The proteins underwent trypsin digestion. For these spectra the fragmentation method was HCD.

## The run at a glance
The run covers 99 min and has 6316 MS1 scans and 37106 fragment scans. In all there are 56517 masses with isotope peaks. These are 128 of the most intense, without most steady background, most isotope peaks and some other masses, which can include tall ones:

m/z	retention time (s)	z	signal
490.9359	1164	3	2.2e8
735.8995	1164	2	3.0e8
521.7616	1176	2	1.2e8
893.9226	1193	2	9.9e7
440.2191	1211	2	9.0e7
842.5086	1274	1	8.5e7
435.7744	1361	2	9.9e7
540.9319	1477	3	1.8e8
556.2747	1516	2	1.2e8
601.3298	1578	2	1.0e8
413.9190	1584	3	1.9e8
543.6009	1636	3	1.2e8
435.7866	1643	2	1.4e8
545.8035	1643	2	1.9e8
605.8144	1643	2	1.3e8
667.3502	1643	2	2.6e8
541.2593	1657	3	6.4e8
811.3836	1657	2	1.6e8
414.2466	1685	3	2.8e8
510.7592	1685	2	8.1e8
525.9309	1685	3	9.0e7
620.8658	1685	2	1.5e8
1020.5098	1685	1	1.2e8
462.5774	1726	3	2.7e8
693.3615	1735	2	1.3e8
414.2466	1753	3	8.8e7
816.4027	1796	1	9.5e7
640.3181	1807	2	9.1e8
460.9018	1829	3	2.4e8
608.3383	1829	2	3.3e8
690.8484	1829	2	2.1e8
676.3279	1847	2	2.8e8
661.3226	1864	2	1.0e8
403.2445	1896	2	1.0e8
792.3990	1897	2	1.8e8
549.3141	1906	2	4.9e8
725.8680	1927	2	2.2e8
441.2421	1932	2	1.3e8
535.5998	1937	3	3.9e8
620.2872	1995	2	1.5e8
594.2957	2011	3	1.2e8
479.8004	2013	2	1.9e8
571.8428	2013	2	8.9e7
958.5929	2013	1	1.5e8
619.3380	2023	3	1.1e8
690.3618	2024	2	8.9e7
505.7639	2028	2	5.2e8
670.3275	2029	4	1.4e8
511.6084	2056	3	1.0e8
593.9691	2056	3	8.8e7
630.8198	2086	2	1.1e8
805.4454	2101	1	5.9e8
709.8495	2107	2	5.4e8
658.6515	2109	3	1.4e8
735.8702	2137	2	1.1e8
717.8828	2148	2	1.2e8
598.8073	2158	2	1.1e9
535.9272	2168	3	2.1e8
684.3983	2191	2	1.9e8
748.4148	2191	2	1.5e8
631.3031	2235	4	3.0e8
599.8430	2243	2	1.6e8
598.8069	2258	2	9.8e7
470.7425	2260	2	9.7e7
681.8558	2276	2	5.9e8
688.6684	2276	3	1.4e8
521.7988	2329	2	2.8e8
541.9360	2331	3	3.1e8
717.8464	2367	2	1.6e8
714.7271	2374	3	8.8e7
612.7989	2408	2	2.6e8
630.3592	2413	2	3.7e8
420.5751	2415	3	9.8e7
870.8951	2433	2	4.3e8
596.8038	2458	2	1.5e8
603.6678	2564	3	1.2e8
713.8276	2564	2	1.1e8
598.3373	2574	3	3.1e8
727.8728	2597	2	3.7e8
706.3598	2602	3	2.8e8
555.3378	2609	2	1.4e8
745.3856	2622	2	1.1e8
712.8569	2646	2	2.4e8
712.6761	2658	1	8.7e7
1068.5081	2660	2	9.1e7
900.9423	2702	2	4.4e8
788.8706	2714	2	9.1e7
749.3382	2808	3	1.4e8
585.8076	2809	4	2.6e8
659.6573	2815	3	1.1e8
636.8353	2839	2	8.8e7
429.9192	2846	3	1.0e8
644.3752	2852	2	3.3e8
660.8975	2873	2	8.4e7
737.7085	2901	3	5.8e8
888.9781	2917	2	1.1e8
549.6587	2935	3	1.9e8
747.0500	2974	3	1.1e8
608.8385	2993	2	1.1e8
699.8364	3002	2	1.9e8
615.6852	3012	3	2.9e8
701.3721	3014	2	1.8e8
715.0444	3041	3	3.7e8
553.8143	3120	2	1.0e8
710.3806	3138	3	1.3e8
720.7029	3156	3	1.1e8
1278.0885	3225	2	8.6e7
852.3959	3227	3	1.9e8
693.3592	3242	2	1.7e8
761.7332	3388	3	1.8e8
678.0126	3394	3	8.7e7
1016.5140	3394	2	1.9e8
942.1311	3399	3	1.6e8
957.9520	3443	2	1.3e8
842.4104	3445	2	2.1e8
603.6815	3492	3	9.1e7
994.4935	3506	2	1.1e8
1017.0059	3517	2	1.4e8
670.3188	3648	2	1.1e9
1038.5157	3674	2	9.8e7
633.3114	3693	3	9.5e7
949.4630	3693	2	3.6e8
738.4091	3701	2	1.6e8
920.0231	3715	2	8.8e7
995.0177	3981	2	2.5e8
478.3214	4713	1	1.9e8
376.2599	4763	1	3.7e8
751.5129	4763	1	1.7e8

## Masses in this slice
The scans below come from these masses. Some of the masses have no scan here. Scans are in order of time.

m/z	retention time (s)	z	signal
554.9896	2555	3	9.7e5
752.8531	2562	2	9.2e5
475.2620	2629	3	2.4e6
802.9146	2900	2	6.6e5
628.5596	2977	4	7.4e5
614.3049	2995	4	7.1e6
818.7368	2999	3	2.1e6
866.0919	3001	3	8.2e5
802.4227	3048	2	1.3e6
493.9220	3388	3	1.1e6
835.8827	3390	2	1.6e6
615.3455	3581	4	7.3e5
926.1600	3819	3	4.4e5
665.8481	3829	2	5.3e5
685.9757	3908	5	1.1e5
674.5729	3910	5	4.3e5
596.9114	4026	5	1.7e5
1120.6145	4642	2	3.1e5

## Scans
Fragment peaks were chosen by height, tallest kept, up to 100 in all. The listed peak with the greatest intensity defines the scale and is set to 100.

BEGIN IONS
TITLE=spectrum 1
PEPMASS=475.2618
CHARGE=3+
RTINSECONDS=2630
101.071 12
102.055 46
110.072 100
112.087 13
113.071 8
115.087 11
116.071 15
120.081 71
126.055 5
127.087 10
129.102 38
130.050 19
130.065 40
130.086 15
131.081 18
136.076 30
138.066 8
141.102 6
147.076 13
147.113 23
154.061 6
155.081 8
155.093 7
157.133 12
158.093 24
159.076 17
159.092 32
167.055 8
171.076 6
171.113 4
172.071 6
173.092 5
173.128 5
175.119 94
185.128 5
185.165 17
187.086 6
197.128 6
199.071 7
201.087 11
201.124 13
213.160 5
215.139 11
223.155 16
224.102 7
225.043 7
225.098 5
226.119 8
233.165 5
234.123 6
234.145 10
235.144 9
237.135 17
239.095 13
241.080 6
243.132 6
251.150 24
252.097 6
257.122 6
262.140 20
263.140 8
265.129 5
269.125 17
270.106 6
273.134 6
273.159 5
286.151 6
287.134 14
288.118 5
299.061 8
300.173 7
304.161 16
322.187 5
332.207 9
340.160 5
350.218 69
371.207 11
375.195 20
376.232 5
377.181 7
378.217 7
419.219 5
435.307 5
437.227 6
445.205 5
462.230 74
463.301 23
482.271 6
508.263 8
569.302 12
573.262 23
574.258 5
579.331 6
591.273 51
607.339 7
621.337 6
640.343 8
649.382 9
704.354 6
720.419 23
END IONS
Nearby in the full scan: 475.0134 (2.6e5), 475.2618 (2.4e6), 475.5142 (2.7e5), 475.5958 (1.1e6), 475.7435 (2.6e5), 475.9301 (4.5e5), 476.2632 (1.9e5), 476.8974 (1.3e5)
Assigned peaks: immonium H = 110.072 | y1 = 175.119 | y4 = 462.230 | b3 = 350.218 | y5 = 591.273 | immonium E = 102.055 | immonium W = 159.092 | internal-HL = 251.150 | y1-17 = 158.093 | b6 = 720.419 | b4 = 463.301 | y5-18 = 573.262 | y3 = 375.195 | internal-SA-28 = 131.081 | a2 = 185.165 | internal-VH = 237.135 | internal-SA = 159.076 | y2 = 304.161 | internal-HL-28 = 223.155 | y2-17 = 287.134 | immonium R-17 = 112.087 | internal-AL-28 = 157.133 | internal-LE-28 = 215.139 | internal-LWA = 371.207 | internal-AE = 201.087 | b5 = 649.382 | b3-18 = 332.207 | internal-HLWA = 508.263 | internal-LW = 300.173 | internal-LE = 243.132 | y2-18 = 286.151 | internal-HLW = 437.227 | internal-ESA-18 = 270.106 | y6 = 704.354 | b2 = 213.160 | y4-17 = 445.205 | internal-AL = 185.128 | internal-ESA = 288.118 | internal-AE-28 = 173.092 | a4 = 435.307
Possible sequences: {"LVHLWALESAER": "firm"}

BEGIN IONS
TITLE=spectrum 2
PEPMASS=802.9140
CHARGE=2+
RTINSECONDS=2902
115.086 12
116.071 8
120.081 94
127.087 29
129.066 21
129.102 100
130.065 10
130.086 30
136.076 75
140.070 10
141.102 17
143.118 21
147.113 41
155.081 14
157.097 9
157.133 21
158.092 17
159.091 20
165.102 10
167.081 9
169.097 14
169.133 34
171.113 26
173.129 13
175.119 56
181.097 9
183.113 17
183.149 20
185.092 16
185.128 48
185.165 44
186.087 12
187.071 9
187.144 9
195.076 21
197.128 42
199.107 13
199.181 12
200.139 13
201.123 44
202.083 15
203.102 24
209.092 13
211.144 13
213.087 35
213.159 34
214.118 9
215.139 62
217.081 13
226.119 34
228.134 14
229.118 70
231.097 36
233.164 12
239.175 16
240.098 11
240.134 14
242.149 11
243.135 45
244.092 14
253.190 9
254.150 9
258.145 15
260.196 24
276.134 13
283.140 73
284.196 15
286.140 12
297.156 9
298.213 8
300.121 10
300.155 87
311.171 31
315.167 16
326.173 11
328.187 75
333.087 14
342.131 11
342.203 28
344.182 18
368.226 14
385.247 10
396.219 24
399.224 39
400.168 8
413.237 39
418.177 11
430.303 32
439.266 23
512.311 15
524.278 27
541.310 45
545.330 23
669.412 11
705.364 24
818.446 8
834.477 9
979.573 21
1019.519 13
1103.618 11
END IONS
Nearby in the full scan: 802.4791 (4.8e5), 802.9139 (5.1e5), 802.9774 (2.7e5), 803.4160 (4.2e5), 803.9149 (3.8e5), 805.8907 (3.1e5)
Assigned peaks: y1-18 = 129.102 | a2 = 215.139 | b2 = 243.135 | y1 = 147.113 | y4 = 430.303 | y1-17 = 130.086 | y2 = 260.196 | y6 = 705.364 | y5 = 545.330 | b3 = 344.182 | y9 = 1019.519 | b3-18 = 326.173 | y7 = 818.446
Possible sequences: {"IETELSNIC(+57.02)N(+0.98)GILK": "good"}

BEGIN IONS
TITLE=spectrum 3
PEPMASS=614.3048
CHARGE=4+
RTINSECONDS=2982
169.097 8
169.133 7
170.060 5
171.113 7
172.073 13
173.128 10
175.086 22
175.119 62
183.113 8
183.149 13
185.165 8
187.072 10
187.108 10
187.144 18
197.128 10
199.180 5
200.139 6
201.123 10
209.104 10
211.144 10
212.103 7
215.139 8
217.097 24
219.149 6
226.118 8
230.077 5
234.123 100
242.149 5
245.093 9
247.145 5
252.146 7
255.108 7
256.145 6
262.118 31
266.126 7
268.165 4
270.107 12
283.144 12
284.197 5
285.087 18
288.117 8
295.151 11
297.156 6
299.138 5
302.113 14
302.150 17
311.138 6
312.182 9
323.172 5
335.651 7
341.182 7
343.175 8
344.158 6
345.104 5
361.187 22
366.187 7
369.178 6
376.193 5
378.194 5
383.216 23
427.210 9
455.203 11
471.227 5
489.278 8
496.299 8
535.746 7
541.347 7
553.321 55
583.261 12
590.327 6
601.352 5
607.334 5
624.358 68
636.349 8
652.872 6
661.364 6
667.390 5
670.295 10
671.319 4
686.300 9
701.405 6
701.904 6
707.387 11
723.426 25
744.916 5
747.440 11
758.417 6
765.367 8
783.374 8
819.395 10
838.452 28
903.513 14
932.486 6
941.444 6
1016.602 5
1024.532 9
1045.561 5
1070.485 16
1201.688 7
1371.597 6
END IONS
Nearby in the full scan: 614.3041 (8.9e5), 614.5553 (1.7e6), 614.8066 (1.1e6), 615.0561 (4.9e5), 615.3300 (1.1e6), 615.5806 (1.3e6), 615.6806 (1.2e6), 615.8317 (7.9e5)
Assigned peaks: a2 = 234.123 | y6 = 624.358 | y1 = 175.119 | y5 = 553.321 | b2 = 262.118 | y8 = 838.452 | y7 = 723.426 | y3 = 383.216 | b3 = 361.187 | internal-IT-28 = 187.144 | internal-WD = 302.113 | internal-PGYHQ = 583.261 | internal-TGE-18 = 270.107 | y2-17 = 295.151 | internal-PGYH = 455.203 | internal-SI-28 = 173.128 | internal-SI = 201.123 | internal-PGYHQS = 670.295 | internal-AH = 209.104 | internal-VP = 197.128 | internal-GE = 187.072 | y9 = 1024.532 | b2-17 = 245.093 | y2 = 312.182 | internal-TGE = 288.117 | b3-18 = 343.175 | internal-IT = 215.139 | y4 = 496.299 | internal-SI-18 = 183.113 | internal-HQ = 266.126 | internal-VA = 171.113 | internal-VP-28 = 169.133 | y3-17 = 366.187 | internal-FV-28 = 219.149 | b3-17 = 344.158 | y6-17 = 607.334 | internal-FV = 247.145 | internal-AGI = 242.149
Possible sequences: {"NFVPGYHQSITGEWDVAGIAHR": "firm"}

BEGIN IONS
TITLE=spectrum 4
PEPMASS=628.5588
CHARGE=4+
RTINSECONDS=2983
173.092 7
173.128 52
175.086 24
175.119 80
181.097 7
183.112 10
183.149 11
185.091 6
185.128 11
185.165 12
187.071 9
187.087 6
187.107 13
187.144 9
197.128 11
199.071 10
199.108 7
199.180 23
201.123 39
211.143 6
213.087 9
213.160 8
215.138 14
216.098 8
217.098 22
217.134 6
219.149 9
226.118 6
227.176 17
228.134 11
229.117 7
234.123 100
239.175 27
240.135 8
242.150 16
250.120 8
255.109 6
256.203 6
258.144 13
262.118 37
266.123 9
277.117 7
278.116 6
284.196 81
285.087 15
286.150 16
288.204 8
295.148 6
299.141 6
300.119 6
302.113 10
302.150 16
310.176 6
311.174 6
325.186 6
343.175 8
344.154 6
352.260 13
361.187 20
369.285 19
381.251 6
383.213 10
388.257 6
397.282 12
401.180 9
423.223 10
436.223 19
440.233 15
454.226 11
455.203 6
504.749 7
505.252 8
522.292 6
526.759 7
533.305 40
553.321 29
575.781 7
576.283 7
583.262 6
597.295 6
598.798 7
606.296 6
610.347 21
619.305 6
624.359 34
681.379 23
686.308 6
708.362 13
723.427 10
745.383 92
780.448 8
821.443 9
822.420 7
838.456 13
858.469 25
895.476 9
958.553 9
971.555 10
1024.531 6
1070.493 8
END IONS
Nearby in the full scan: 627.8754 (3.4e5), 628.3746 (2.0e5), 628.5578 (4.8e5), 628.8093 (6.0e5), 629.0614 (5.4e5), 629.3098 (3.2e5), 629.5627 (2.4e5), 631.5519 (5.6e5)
Assigned peaks: a2 = 234.123 | y1 = 175.119 | b2 = 262.118 | y6 = 624.359 | y5 = 553.321 | b3 = 361.187 | internal-AGI = 242.150 | b4-18 = 440.233 | y8 = 838.456 | internal-VAG = 228.134 | y3 = 383.213 | y7 = 723.427 | internal-WDV = 401.180 | b3-18 = 343.175 | y9 = 1024.531 | y2-17 = 295.148
Possible sequences: {"NFVPGYH(+57.02)QSITGEWDVAGIAHR": "speculative", "NFVPGYHQSITGE(+57.02)WDVAGIAHR": "speculative", "NFVPGYHQSITGEWDVAGIAH(+57.02)R": "speculative"}

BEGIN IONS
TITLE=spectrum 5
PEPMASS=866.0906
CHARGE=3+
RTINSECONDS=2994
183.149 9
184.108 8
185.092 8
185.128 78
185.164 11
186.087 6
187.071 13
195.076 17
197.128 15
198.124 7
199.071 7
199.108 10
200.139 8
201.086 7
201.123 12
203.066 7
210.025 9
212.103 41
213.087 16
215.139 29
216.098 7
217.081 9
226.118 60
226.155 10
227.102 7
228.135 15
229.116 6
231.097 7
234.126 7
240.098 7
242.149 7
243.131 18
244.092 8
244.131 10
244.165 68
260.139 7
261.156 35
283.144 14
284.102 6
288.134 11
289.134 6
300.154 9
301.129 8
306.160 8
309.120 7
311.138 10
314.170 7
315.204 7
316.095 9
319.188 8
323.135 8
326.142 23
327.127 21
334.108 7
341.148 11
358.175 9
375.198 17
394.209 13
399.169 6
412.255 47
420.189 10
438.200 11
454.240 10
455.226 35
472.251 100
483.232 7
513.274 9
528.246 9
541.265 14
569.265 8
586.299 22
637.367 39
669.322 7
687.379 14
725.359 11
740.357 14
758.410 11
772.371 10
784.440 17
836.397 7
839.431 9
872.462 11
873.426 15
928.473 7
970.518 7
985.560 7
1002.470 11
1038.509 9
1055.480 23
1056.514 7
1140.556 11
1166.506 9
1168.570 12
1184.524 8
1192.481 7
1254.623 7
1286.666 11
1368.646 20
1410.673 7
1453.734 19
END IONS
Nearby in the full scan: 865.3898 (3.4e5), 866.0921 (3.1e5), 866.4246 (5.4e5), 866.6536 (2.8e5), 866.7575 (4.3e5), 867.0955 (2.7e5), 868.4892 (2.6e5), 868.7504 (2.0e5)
Assigned peaks: y4 = 472.251 | b2 = 185.128 | y2 = 261.156 | y4-17 = 455.226 | y5 = 586.299 | internal-PDN = 327.127 | b13 = 1368.646 | y13-18 = 1453.734 | y3 = 375.198 | y7 = 873.426 | internal-GGL = 228.135 | b21^2+ = 1168.570 | y8 = 1002.470 | internal-PDNRIE = 725.359 | y4-18 = 454.240 | y6 = 772.371 | y2-17 = 244.131 | internal-NRIE = 513.274 | b9 = 1038.509 | y3-17 = 358.175 | y5-17 = 569.265 | internal-EGG = 244.092 | internal-PDNR = 483.232 | y22-17^2+ = 1254.623 | b3 = 314.170
Possible sequences: {"ALEPDNRIESEGGLIETWNPNNK": "firm"}

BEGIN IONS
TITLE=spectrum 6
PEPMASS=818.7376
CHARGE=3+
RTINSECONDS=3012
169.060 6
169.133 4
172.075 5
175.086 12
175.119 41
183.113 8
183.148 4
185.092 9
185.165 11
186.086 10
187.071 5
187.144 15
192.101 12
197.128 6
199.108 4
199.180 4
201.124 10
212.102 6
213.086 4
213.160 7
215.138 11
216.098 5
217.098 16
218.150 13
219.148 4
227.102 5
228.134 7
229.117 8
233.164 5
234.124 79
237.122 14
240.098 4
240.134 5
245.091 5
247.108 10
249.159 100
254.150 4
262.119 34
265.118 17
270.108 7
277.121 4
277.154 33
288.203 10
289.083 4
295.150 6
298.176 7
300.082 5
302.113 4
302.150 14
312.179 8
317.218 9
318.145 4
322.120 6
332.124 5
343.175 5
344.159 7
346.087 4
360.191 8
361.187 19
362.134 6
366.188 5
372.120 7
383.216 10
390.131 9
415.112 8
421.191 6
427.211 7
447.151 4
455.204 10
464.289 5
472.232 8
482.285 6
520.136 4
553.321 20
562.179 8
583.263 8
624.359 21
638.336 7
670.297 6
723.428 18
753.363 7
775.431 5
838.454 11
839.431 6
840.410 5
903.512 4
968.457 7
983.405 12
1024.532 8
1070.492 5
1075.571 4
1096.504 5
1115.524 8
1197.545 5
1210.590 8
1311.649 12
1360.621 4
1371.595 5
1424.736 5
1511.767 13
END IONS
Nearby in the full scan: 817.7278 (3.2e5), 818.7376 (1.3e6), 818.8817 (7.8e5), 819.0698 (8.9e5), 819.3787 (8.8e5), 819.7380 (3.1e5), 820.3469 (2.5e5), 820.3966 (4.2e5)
Same neutral mass as scan 3, in a different charge state and at about the same time. Shared peaks include that scan's y1, y2, y3, y5, y6, y7, y8 and y9.
Assigned peaks: a2 = 234.124 | y1 = 175.119 | b2 = 262.119 | y6 = 624.359 | y5 = 553.321 | b3 = 361.187 | y7 = 723.428 | y14 = 1511.767 | y12 = 1311.649 | y8 = 838.454 | y3 = 383.216 | internal-PGYH = 455.204 | y11 = 1210.590 | y2 = 312.179 | y9 = 1024.532 | internal-PGYHQ = 583.263 | b8^2+ = 472.232 | internal-VAG = 228.134 | b3-17 = 344.159 | y2-17 = 295.150 | internal-PGYHQS = 670.297 | b2-17 = 245.091 | b3-18 = 343.175 | y3-17 = 366.188 | y13 = 1424.736 | internal-PGY = 318.145 | internal-VPG = 254.150
Possible sequences: {"NFVPGYHQSITGEWDVAGIAHR": "firm"}

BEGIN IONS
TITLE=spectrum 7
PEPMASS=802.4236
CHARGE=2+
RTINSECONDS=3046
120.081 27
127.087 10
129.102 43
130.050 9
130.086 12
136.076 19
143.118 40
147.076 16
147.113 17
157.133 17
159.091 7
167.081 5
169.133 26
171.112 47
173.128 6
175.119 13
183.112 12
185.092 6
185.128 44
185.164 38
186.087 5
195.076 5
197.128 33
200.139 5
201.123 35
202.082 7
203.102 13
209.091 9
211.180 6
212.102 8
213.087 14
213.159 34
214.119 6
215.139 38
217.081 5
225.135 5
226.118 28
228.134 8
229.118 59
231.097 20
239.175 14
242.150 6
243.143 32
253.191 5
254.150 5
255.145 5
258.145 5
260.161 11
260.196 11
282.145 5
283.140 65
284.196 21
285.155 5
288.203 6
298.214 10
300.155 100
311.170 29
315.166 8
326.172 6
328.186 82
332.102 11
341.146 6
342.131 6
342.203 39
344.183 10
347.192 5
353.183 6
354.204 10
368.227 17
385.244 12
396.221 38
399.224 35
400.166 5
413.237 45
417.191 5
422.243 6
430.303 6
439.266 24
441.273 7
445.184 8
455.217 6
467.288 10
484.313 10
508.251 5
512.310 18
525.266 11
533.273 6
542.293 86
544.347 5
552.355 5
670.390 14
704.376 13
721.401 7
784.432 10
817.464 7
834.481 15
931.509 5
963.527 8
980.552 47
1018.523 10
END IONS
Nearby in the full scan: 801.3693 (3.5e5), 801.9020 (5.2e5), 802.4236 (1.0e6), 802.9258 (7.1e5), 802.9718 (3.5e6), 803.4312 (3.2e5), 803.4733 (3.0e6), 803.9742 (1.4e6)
Against scan 2, this peptide measures about 0.98 Da lighter. Recurring here: scan 2's b3, y1, y2 and y4. Shifted by that mass: that scan's y5 to 544.347, y6 to 704.376, y7 to 817.464, y9 to 1018.523.
Assigned peaks: y1-18 = 129.102 | a2 = 215.139 | y1 = 147.113 | y6 = 704.376 | y1-17 = 130.086 | y2 = 260.196 | y9 = 1018.523 | b3 = 344.183 | y7 = 817.464 | b4-18 = 455.217 | b3-18 = 326.172 | y4 = 430.303 | y5 = 544.347 | y8 = 931.509
Possible sequences: {"IETELSNIC(+57.02)NGILK": "fair", "ITEELSNIC(+57.02)NGILK": "speculative"}

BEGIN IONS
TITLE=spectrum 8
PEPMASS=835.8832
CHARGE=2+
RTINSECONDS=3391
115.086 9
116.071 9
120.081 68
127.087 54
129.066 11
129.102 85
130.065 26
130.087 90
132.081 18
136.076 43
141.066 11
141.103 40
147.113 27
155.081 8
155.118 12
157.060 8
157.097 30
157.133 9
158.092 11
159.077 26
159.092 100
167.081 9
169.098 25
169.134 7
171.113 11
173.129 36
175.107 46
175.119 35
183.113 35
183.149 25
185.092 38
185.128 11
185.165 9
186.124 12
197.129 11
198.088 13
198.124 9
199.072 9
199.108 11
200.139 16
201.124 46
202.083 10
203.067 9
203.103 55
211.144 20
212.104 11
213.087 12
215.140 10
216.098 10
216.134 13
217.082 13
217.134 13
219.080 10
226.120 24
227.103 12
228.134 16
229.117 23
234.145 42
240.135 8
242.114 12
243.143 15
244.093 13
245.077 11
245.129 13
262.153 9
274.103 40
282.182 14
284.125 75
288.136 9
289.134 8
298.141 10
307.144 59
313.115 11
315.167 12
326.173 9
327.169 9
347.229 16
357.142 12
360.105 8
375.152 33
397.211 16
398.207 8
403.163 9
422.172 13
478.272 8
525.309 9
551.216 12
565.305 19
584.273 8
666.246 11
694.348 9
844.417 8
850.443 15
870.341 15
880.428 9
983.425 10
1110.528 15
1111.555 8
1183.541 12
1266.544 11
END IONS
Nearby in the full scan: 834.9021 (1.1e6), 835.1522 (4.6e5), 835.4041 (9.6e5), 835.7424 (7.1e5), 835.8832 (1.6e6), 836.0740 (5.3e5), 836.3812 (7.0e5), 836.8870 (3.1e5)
Assigned peaks: immonium W = 159.092 | y1-17 = 130.087 | y1-18 = 129.102 | b2 = 203.103 | a2 = 175.107 | y2 = 234.145 | internal-TGD = 274.103 | b2-18 = 185.092 | b4 = 375.152 | y1 = 147.113 | y5 = 565.305 | y3 = 347.229 | y2-18 = 216.134 | b4-18 = 357.142 | y10 = 1183.541 | b3-18 = 242.114 | y7 = 880.428 | y6 = 694.348 | internal-DTW = 403.163 | y4 = 478.272
Possible sequences: {"TTGDISDTWESMISK": "firm"}

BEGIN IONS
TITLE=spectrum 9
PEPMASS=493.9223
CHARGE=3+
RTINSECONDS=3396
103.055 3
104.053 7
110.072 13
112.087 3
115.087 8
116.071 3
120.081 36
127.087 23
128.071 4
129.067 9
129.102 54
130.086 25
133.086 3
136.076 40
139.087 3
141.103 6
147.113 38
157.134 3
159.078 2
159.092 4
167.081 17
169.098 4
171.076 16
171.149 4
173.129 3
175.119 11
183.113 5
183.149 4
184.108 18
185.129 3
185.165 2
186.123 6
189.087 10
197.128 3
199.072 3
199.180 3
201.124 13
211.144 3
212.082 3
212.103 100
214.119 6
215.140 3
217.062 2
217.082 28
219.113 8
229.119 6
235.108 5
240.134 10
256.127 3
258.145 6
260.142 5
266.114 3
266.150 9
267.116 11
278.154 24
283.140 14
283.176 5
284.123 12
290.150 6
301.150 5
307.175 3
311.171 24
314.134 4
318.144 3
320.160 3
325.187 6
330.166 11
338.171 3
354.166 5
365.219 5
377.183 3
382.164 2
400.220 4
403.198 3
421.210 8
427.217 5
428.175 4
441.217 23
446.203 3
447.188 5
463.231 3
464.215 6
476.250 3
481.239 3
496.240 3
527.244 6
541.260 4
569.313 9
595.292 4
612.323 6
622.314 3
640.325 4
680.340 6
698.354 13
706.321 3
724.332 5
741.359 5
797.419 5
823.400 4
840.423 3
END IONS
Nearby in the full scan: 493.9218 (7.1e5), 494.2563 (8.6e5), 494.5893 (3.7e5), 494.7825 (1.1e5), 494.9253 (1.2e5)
Assigned peaks: y1-18 = 129.102 | immonium Y = 136.076 | y1 = 147.113 | b2 = 217.082 | y1-17 = 130.086 | internal-PNV = 311.171 | y2 = 278.154 | y3 = 441.217 | b3 = 330.166 | a2 = 189.087 | immonium M = 104.053 | internal-EK(+43.01)Y = 464.215 | y4 = 612.323 | internal-LPN = 325.187 | y2-18 = 260.142 | y5-17 = 724.332 | y5 = 741.359 | b4 = 427.217 | b5 = 541.260 | y4-17 = 595.292 | internal-VEK(+43.01) = 400.220 | b6 = 640.325 | y6-17 = 823.400 | internal-EK(+43.01)Y-18 = 446.203 | y6 = 840.423 | b2-18 = 199.072 | b6-18 = 622.314
Possible sequences: {"TDLPNVVEK(+43.01)YMK": "good"}

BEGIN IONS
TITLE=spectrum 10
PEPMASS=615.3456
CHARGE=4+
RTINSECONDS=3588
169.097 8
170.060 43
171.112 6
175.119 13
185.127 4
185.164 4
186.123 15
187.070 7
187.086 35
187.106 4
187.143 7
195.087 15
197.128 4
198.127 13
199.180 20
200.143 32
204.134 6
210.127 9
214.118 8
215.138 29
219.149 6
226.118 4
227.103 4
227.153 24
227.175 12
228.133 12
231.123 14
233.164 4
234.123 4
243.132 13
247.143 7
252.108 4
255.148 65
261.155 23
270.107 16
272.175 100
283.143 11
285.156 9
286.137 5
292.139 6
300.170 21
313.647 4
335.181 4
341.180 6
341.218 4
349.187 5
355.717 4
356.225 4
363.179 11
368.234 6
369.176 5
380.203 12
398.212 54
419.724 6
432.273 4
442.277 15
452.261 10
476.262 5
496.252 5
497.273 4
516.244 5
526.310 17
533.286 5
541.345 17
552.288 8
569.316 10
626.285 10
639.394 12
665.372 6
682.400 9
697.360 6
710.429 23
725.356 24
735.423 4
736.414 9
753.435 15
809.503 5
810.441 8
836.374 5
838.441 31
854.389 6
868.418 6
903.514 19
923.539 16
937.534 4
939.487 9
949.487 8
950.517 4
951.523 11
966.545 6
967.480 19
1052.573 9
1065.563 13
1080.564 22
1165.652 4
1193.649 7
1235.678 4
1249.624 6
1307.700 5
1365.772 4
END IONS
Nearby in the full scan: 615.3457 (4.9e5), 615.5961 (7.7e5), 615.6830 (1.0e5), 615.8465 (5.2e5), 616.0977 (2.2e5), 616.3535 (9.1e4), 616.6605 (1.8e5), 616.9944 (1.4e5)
Assigned peaks: nothing assigned
Possible sequences: unassigned

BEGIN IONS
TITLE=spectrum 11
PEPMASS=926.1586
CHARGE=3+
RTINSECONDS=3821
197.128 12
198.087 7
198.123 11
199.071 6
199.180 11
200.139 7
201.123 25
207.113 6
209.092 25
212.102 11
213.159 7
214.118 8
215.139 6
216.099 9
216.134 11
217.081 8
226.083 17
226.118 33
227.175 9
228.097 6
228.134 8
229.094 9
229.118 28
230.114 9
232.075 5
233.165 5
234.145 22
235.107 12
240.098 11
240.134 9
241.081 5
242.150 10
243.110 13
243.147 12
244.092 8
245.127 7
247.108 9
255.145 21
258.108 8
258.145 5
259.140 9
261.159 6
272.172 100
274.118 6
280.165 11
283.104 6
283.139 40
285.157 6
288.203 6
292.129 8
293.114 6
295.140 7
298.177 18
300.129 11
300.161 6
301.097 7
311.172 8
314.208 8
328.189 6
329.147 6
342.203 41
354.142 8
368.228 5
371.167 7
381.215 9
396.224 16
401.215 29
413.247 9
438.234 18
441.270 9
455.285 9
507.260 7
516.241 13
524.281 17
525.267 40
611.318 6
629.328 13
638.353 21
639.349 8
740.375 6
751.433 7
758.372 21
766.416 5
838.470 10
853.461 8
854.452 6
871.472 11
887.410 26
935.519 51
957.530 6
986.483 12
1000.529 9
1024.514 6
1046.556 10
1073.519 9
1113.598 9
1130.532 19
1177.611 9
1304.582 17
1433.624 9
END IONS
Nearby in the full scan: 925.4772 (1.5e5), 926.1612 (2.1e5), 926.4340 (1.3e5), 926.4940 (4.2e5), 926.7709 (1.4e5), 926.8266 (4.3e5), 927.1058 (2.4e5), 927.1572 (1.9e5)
Assigned peaks: y9 = 935.519 | internal-PGQ = 283.139 | y5 = 525.267 | b2-17 = 226.118 | y2 = 234.145 | b6 = 638.353 | y4 = 438.234 | internal-PSL = 298.177 | internal-PGQLQ = 524.281 | internal-PGQL = 396.224 | b2 = 243.147 | y2-18 = 216.134 | internal-PSL-18 = 280.165 | y10-17 = 1046.556 | y8 = 838.470 | b10 = 1113.598 | internal-LSG-18 = 240.134 | y3 = 381.215 | b9 = 1000.529 | y11 = 1177.611 | internal-SGF = 292.129 | b8 = 853.461 | internal-LLS = 314.208 | b6-17^2+ = 311.172 | internal-QNQ = 371.167 | b5-18 = 507.260 | y7 = 751.433 | internal-PGQLQS = 611.318 | internal-SGF-18 = 274.118 | internal-LSG = 258.145 | b7 = 766.416
Possible sequences: {"NKPGQLQSFLLSGTQNQPSLLSGFSK": "firm"}

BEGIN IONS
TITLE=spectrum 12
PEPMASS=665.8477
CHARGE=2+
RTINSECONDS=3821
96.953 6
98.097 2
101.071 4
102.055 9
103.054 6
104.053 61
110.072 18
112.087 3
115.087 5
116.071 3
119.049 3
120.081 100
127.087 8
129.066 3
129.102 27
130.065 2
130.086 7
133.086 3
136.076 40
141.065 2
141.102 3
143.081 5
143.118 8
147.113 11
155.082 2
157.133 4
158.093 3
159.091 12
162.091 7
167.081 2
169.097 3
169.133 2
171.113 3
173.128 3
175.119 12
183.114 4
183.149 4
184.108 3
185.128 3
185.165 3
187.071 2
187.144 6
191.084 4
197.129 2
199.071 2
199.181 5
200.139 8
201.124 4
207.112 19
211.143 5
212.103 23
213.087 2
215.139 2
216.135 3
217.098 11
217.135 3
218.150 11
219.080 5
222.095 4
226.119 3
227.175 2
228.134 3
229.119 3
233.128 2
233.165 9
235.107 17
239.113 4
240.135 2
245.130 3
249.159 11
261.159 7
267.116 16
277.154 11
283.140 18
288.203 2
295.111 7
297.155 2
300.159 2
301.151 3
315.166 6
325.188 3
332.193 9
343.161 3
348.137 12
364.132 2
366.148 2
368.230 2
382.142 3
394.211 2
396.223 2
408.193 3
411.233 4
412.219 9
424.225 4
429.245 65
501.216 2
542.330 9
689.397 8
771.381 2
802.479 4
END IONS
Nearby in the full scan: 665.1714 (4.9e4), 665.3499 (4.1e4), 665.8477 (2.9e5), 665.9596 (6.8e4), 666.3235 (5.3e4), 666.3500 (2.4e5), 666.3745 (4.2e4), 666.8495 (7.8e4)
Assigned peaks: immonium F = 120.081 | y4 = 429.245 | immonium M = 104.053 | immonium Y = 136.076 | y1-18 = 129.102 | internal-PN = 212.103 | a2 = 207.112 | internal-PNA = 283.140 | b2 = 235.107 | internal-MY-28 = 267.116 | b3-18 = 348.137 | y2 = 218.150 | y1 = 147.113 | internal-YI = 277.154 | b2-18 = 217.098 | internal-YI-28 = 249.159 | y5 = 542.330 | y4-17 = 412.219 | y3 = 332.193 | internal-IF-28 = 233.165 | y2-18 = 200.139 | y6 = 689.397 | internal-MY = 295.111 | y1-17 = 130.086 | internal-IF = 261.159 | y3-17 = 315.166 | internal-SM = 219.080 | internal-LP = 211.143 | y7 = 802.479 | y2-17 = 201.124 | internal-YIF = 424.225 | internal-LP-28 = 183.149 | internal-SM-28 = 191.084 | y4-18 = 411.233 | internal-SMY = 382.142 | internal-LPN = 325.188 | internal-MYI = 408.193 | internal-PN-28 = 184.108 | b3 = 366.148 | internal-SMY-18 = 364.132 | internal-LPNA = 396.223
Possible sequences: {"FSMYIFLPNAK": "firm"}

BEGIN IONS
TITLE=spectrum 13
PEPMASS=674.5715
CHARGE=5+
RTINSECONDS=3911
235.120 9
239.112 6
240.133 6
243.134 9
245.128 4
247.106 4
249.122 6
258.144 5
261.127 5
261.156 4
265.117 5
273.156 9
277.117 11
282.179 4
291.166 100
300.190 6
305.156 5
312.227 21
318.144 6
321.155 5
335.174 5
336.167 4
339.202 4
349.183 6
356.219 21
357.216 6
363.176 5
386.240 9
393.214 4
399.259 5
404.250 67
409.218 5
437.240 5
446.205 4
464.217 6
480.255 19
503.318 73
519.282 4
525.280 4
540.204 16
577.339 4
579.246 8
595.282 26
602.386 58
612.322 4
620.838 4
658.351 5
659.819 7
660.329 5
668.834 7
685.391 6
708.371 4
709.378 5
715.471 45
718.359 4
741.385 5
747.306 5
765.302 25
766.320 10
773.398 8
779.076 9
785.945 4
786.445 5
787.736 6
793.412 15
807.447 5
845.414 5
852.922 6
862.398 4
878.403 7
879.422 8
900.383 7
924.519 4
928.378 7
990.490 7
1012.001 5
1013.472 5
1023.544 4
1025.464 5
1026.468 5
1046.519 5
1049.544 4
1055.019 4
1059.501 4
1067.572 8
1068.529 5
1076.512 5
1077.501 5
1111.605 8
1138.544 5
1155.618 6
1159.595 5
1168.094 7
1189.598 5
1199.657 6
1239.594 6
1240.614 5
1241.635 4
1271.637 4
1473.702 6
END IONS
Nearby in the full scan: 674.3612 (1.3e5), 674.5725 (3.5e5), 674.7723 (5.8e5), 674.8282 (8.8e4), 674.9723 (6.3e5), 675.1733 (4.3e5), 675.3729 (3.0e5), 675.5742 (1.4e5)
Assigned peaks: nothing assigned
Possible sequences: unknown

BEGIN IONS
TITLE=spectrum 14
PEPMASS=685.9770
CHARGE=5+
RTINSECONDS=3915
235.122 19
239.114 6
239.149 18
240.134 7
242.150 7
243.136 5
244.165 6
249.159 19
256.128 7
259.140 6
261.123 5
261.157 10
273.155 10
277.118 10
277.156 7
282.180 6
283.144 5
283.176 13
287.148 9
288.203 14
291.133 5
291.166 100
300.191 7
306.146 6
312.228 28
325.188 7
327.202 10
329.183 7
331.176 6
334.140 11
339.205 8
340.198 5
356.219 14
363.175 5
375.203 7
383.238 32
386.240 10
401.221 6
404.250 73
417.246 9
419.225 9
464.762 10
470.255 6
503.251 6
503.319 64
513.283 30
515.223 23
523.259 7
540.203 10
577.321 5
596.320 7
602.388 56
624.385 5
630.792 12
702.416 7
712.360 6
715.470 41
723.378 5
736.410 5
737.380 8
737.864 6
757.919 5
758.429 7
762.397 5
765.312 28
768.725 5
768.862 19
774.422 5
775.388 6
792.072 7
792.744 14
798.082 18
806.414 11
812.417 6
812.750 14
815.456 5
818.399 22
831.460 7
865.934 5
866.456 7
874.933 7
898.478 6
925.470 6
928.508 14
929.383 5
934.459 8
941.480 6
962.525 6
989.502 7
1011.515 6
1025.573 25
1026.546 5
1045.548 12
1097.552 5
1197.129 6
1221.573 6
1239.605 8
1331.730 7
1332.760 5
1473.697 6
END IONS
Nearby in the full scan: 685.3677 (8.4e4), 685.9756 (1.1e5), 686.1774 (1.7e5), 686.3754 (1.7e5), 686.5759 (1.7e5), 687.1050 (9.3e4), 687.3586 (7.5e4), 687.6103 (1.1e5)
Assigned peaks: y3 = 291.166 | y4 = 404.250 | y5 = 503.319 | y6 = 602.388 | y7 = 715.470 | internal-LVV = 312.228 | b3 = 356.219 | b20^3+ 13C = 812.750 | y3-18 = 273.155 | y4-18 = 386.240 | internal-LPQ = 339.205 | internal-PHTIF = 596.320 | internal-VLS = 300.191 | internal-VLS-18 = 282.180 | b20^3+ = 812.417 | b7 = 962.525 | internal-PQH = 363.175
Possible sequences: {"LLEYKSK(+100.02)PHTIFLPQHTDADYILVVLSGK": "speculative", "LLEYK(+100.02)SKPHTIFLPQHTDADYILVVLSGK": "speculative"}

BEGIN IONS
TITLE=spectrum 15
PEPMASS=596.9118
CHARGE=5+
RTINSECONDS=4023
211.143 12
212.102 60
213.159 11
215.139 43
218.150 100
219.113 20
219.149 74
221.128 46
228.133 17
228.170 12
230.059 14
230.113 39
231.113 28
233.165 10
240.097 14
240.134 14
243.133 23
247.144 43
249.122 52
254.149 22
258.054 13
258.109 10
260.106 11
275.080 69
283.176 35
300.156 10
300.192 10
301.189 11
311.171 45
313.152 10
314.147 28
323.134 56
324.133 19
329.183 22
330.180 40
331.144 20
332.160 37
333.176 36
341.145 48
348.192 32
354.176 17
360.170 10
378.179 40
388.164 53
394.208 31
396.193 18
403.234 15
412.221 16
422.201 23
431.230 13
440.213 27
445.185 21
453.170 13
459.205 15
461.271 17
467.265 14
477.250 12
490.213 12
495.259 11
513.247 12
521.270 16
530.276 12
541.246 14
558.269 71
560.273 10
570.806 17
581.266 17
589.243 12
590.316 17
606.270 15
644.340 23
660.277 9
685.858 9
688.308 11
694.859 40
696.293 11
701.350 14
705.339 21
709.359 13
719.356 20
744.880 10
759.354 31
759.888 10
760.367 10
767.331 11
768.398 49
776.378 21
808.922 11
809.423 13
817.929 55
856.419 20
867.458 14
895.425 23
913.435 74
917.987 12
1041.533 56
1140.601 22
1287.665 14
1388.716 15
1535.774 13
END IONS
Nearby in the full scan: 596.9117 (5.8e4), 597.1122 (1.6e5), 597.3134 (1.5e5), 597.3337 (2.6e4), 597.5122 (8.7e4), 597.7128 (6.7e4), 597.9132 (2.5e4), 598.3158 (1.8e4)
Assigned peaks: y2 = 218.150 | y8 = 913.435 | b5 = 558.269 | internal-GAT-18 = 212.102 | y9 = 1041.533 | y14^2+ = 817.929 | internal-C(+57.02)NL = 388.164 | y13^2+ = 768.398 | y12^2+ = 694.859 | internal-VFT-18 = 330.180 | internal-FTF-18 = 378.179 | internal-GAT = 230.113 | y3 = 333.176 | internal-VFT = 348.192 | b7-17 = 759.354 | y8-18 = 895.425 | y11^2+ = 644.340 | internal-GATV = 329.183 | y10 = 1140.601 | b4 = 445.185 | b6 = 705.339 | b7 = 776.378 | y7 = 856.419 | b3 = 331.144 | y6 = 719.356 | internal-GHE = 324.133 | internal-FTF = 396.193 | y4 = 461.271 | y10^2+ = 570.806 | y5 = 590.316 | y9^2+ = 521.270 | y12 = 1388.716 | y11 = 1287.665 | internal-EGA-18 = 240.097 | b5-17 = 541.246 | y15^2+ = 867.458 | y6-18 = 701.350 | y13 = 1535.774 | internal-GHEE = 453.170 | y14-17^2+ = 809.423 | a5 = 530.276 | y16^2+ = 917.987 | internal-VFTF = 495.259 | b6-17 = 688.308 | y14-18^2+ = 808.922 | internal-TVV = 300.192 | y13-17^2+ = 759.888 | internal-LEG = 300.156 | internal-EGA = 258.109 | y12-18^2+ = 685.858
Possible sequences: {"AVC(+57.02)NLFALEGATVVFTFVKGHEEKDAK": "firm"}

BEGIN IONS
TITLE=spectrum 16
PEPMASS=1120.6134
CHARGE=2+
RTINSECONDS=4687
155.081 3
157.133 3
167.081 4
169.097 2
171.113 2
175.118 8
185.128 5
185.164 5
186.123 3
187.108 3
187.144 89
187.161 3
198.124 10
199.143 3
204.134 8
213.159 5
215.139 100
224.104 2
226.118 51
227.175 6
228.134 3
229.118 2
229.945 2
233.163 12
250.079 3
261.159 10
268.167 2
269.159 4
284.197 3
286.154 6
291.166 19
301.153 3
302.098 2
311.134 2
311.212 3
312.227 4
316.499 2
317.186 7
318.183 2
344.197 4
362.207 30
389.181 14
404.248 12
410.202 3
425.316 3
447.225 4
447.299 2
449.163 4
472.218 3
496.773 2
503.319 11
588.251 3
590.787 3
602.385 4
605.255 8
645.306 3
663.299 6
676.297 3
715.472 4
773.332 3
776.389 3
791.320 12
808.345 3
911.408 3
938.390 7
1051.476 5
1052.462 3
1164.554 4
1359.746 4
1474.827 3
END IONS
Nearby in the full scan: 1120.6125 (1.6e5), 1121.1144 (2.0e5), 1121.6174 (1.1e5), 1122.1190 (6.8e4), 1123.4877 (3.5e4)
Assigned peaks: b2 = 215.139 | a2 = 187.144 | internal-PQ = 226.118 | b3 = 362.207 | y3 = 291.166 | internal-PQY = 389.181 | internal-LF-28 = 233.163 | y4 = 404.248 | y5 = 503.319 | internal-LF = 261.159 | internal-PQ-28 = 198.124 | internal-PQYTD = 605.255 | y2 = 204.134 | internal-IL = 227.175 | internal-LV = 213.159 | internal-LV-28 = 185.164 | y6 = 602.385 | b3-18 = 344.197 | internal-ADFI = 447.225 | internal-DADF = 449.163 | y7 = 715.472 | y13-18 = 1359.746 | internal-LVV = 312.227 | internal-PQYTDA = 676.297 | y2-18 = 186.123 | y2-17 = 187.108 | internal-VV = 199.143 | internal-DAD = 302.098
Possible sequences: {"TLFLPQYTDADFILVVLSGK": "tentative", "TIFLPQYTDADFILVVLSGK": "tentative"}

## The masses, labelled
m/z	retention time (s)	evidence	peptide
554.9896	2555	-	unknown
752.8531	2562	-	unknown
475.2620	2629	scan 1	LVHLWALESAER
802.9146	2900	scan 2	IETELSNIC(+57.02)N(+0.98)GILK
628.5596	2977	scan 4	NFVPGYH(+57.02)QSITGEWDVAGIAHR (only a guess)
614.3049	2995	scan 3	NFVPGYHQSITGEWDVAGIAHR
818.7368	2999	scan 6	NFVPGYHQSITGEWDVAGIAHR
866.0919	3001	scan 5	ALEPDNRIESEGGLIETWNPNNK
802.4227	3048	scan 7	IETELSNIC(+57.02)NGILK (uncertain)
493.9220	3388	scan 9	TDLPNVVEK(+43.01)YMK
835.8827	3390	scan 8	TTGDISDTWESMISK
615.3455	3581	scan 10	unknown
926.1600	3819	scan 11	NKPGQLQSFLLSGTQNQPSLLSGFSK
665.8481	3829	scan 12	FSMYIFLPNAK
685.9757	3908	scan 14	LLEYKSK(+100.02)PHTIFLPQHTDADYILVVLSGK (only a guess)
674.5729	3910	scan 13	unknown
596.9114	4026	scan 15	AVC(+57.02)NLFALEGATVVFTFVKGHEEKDAK
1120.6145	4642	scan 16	TLFLPQYTDADFILVVLSGK (I or L uncertain)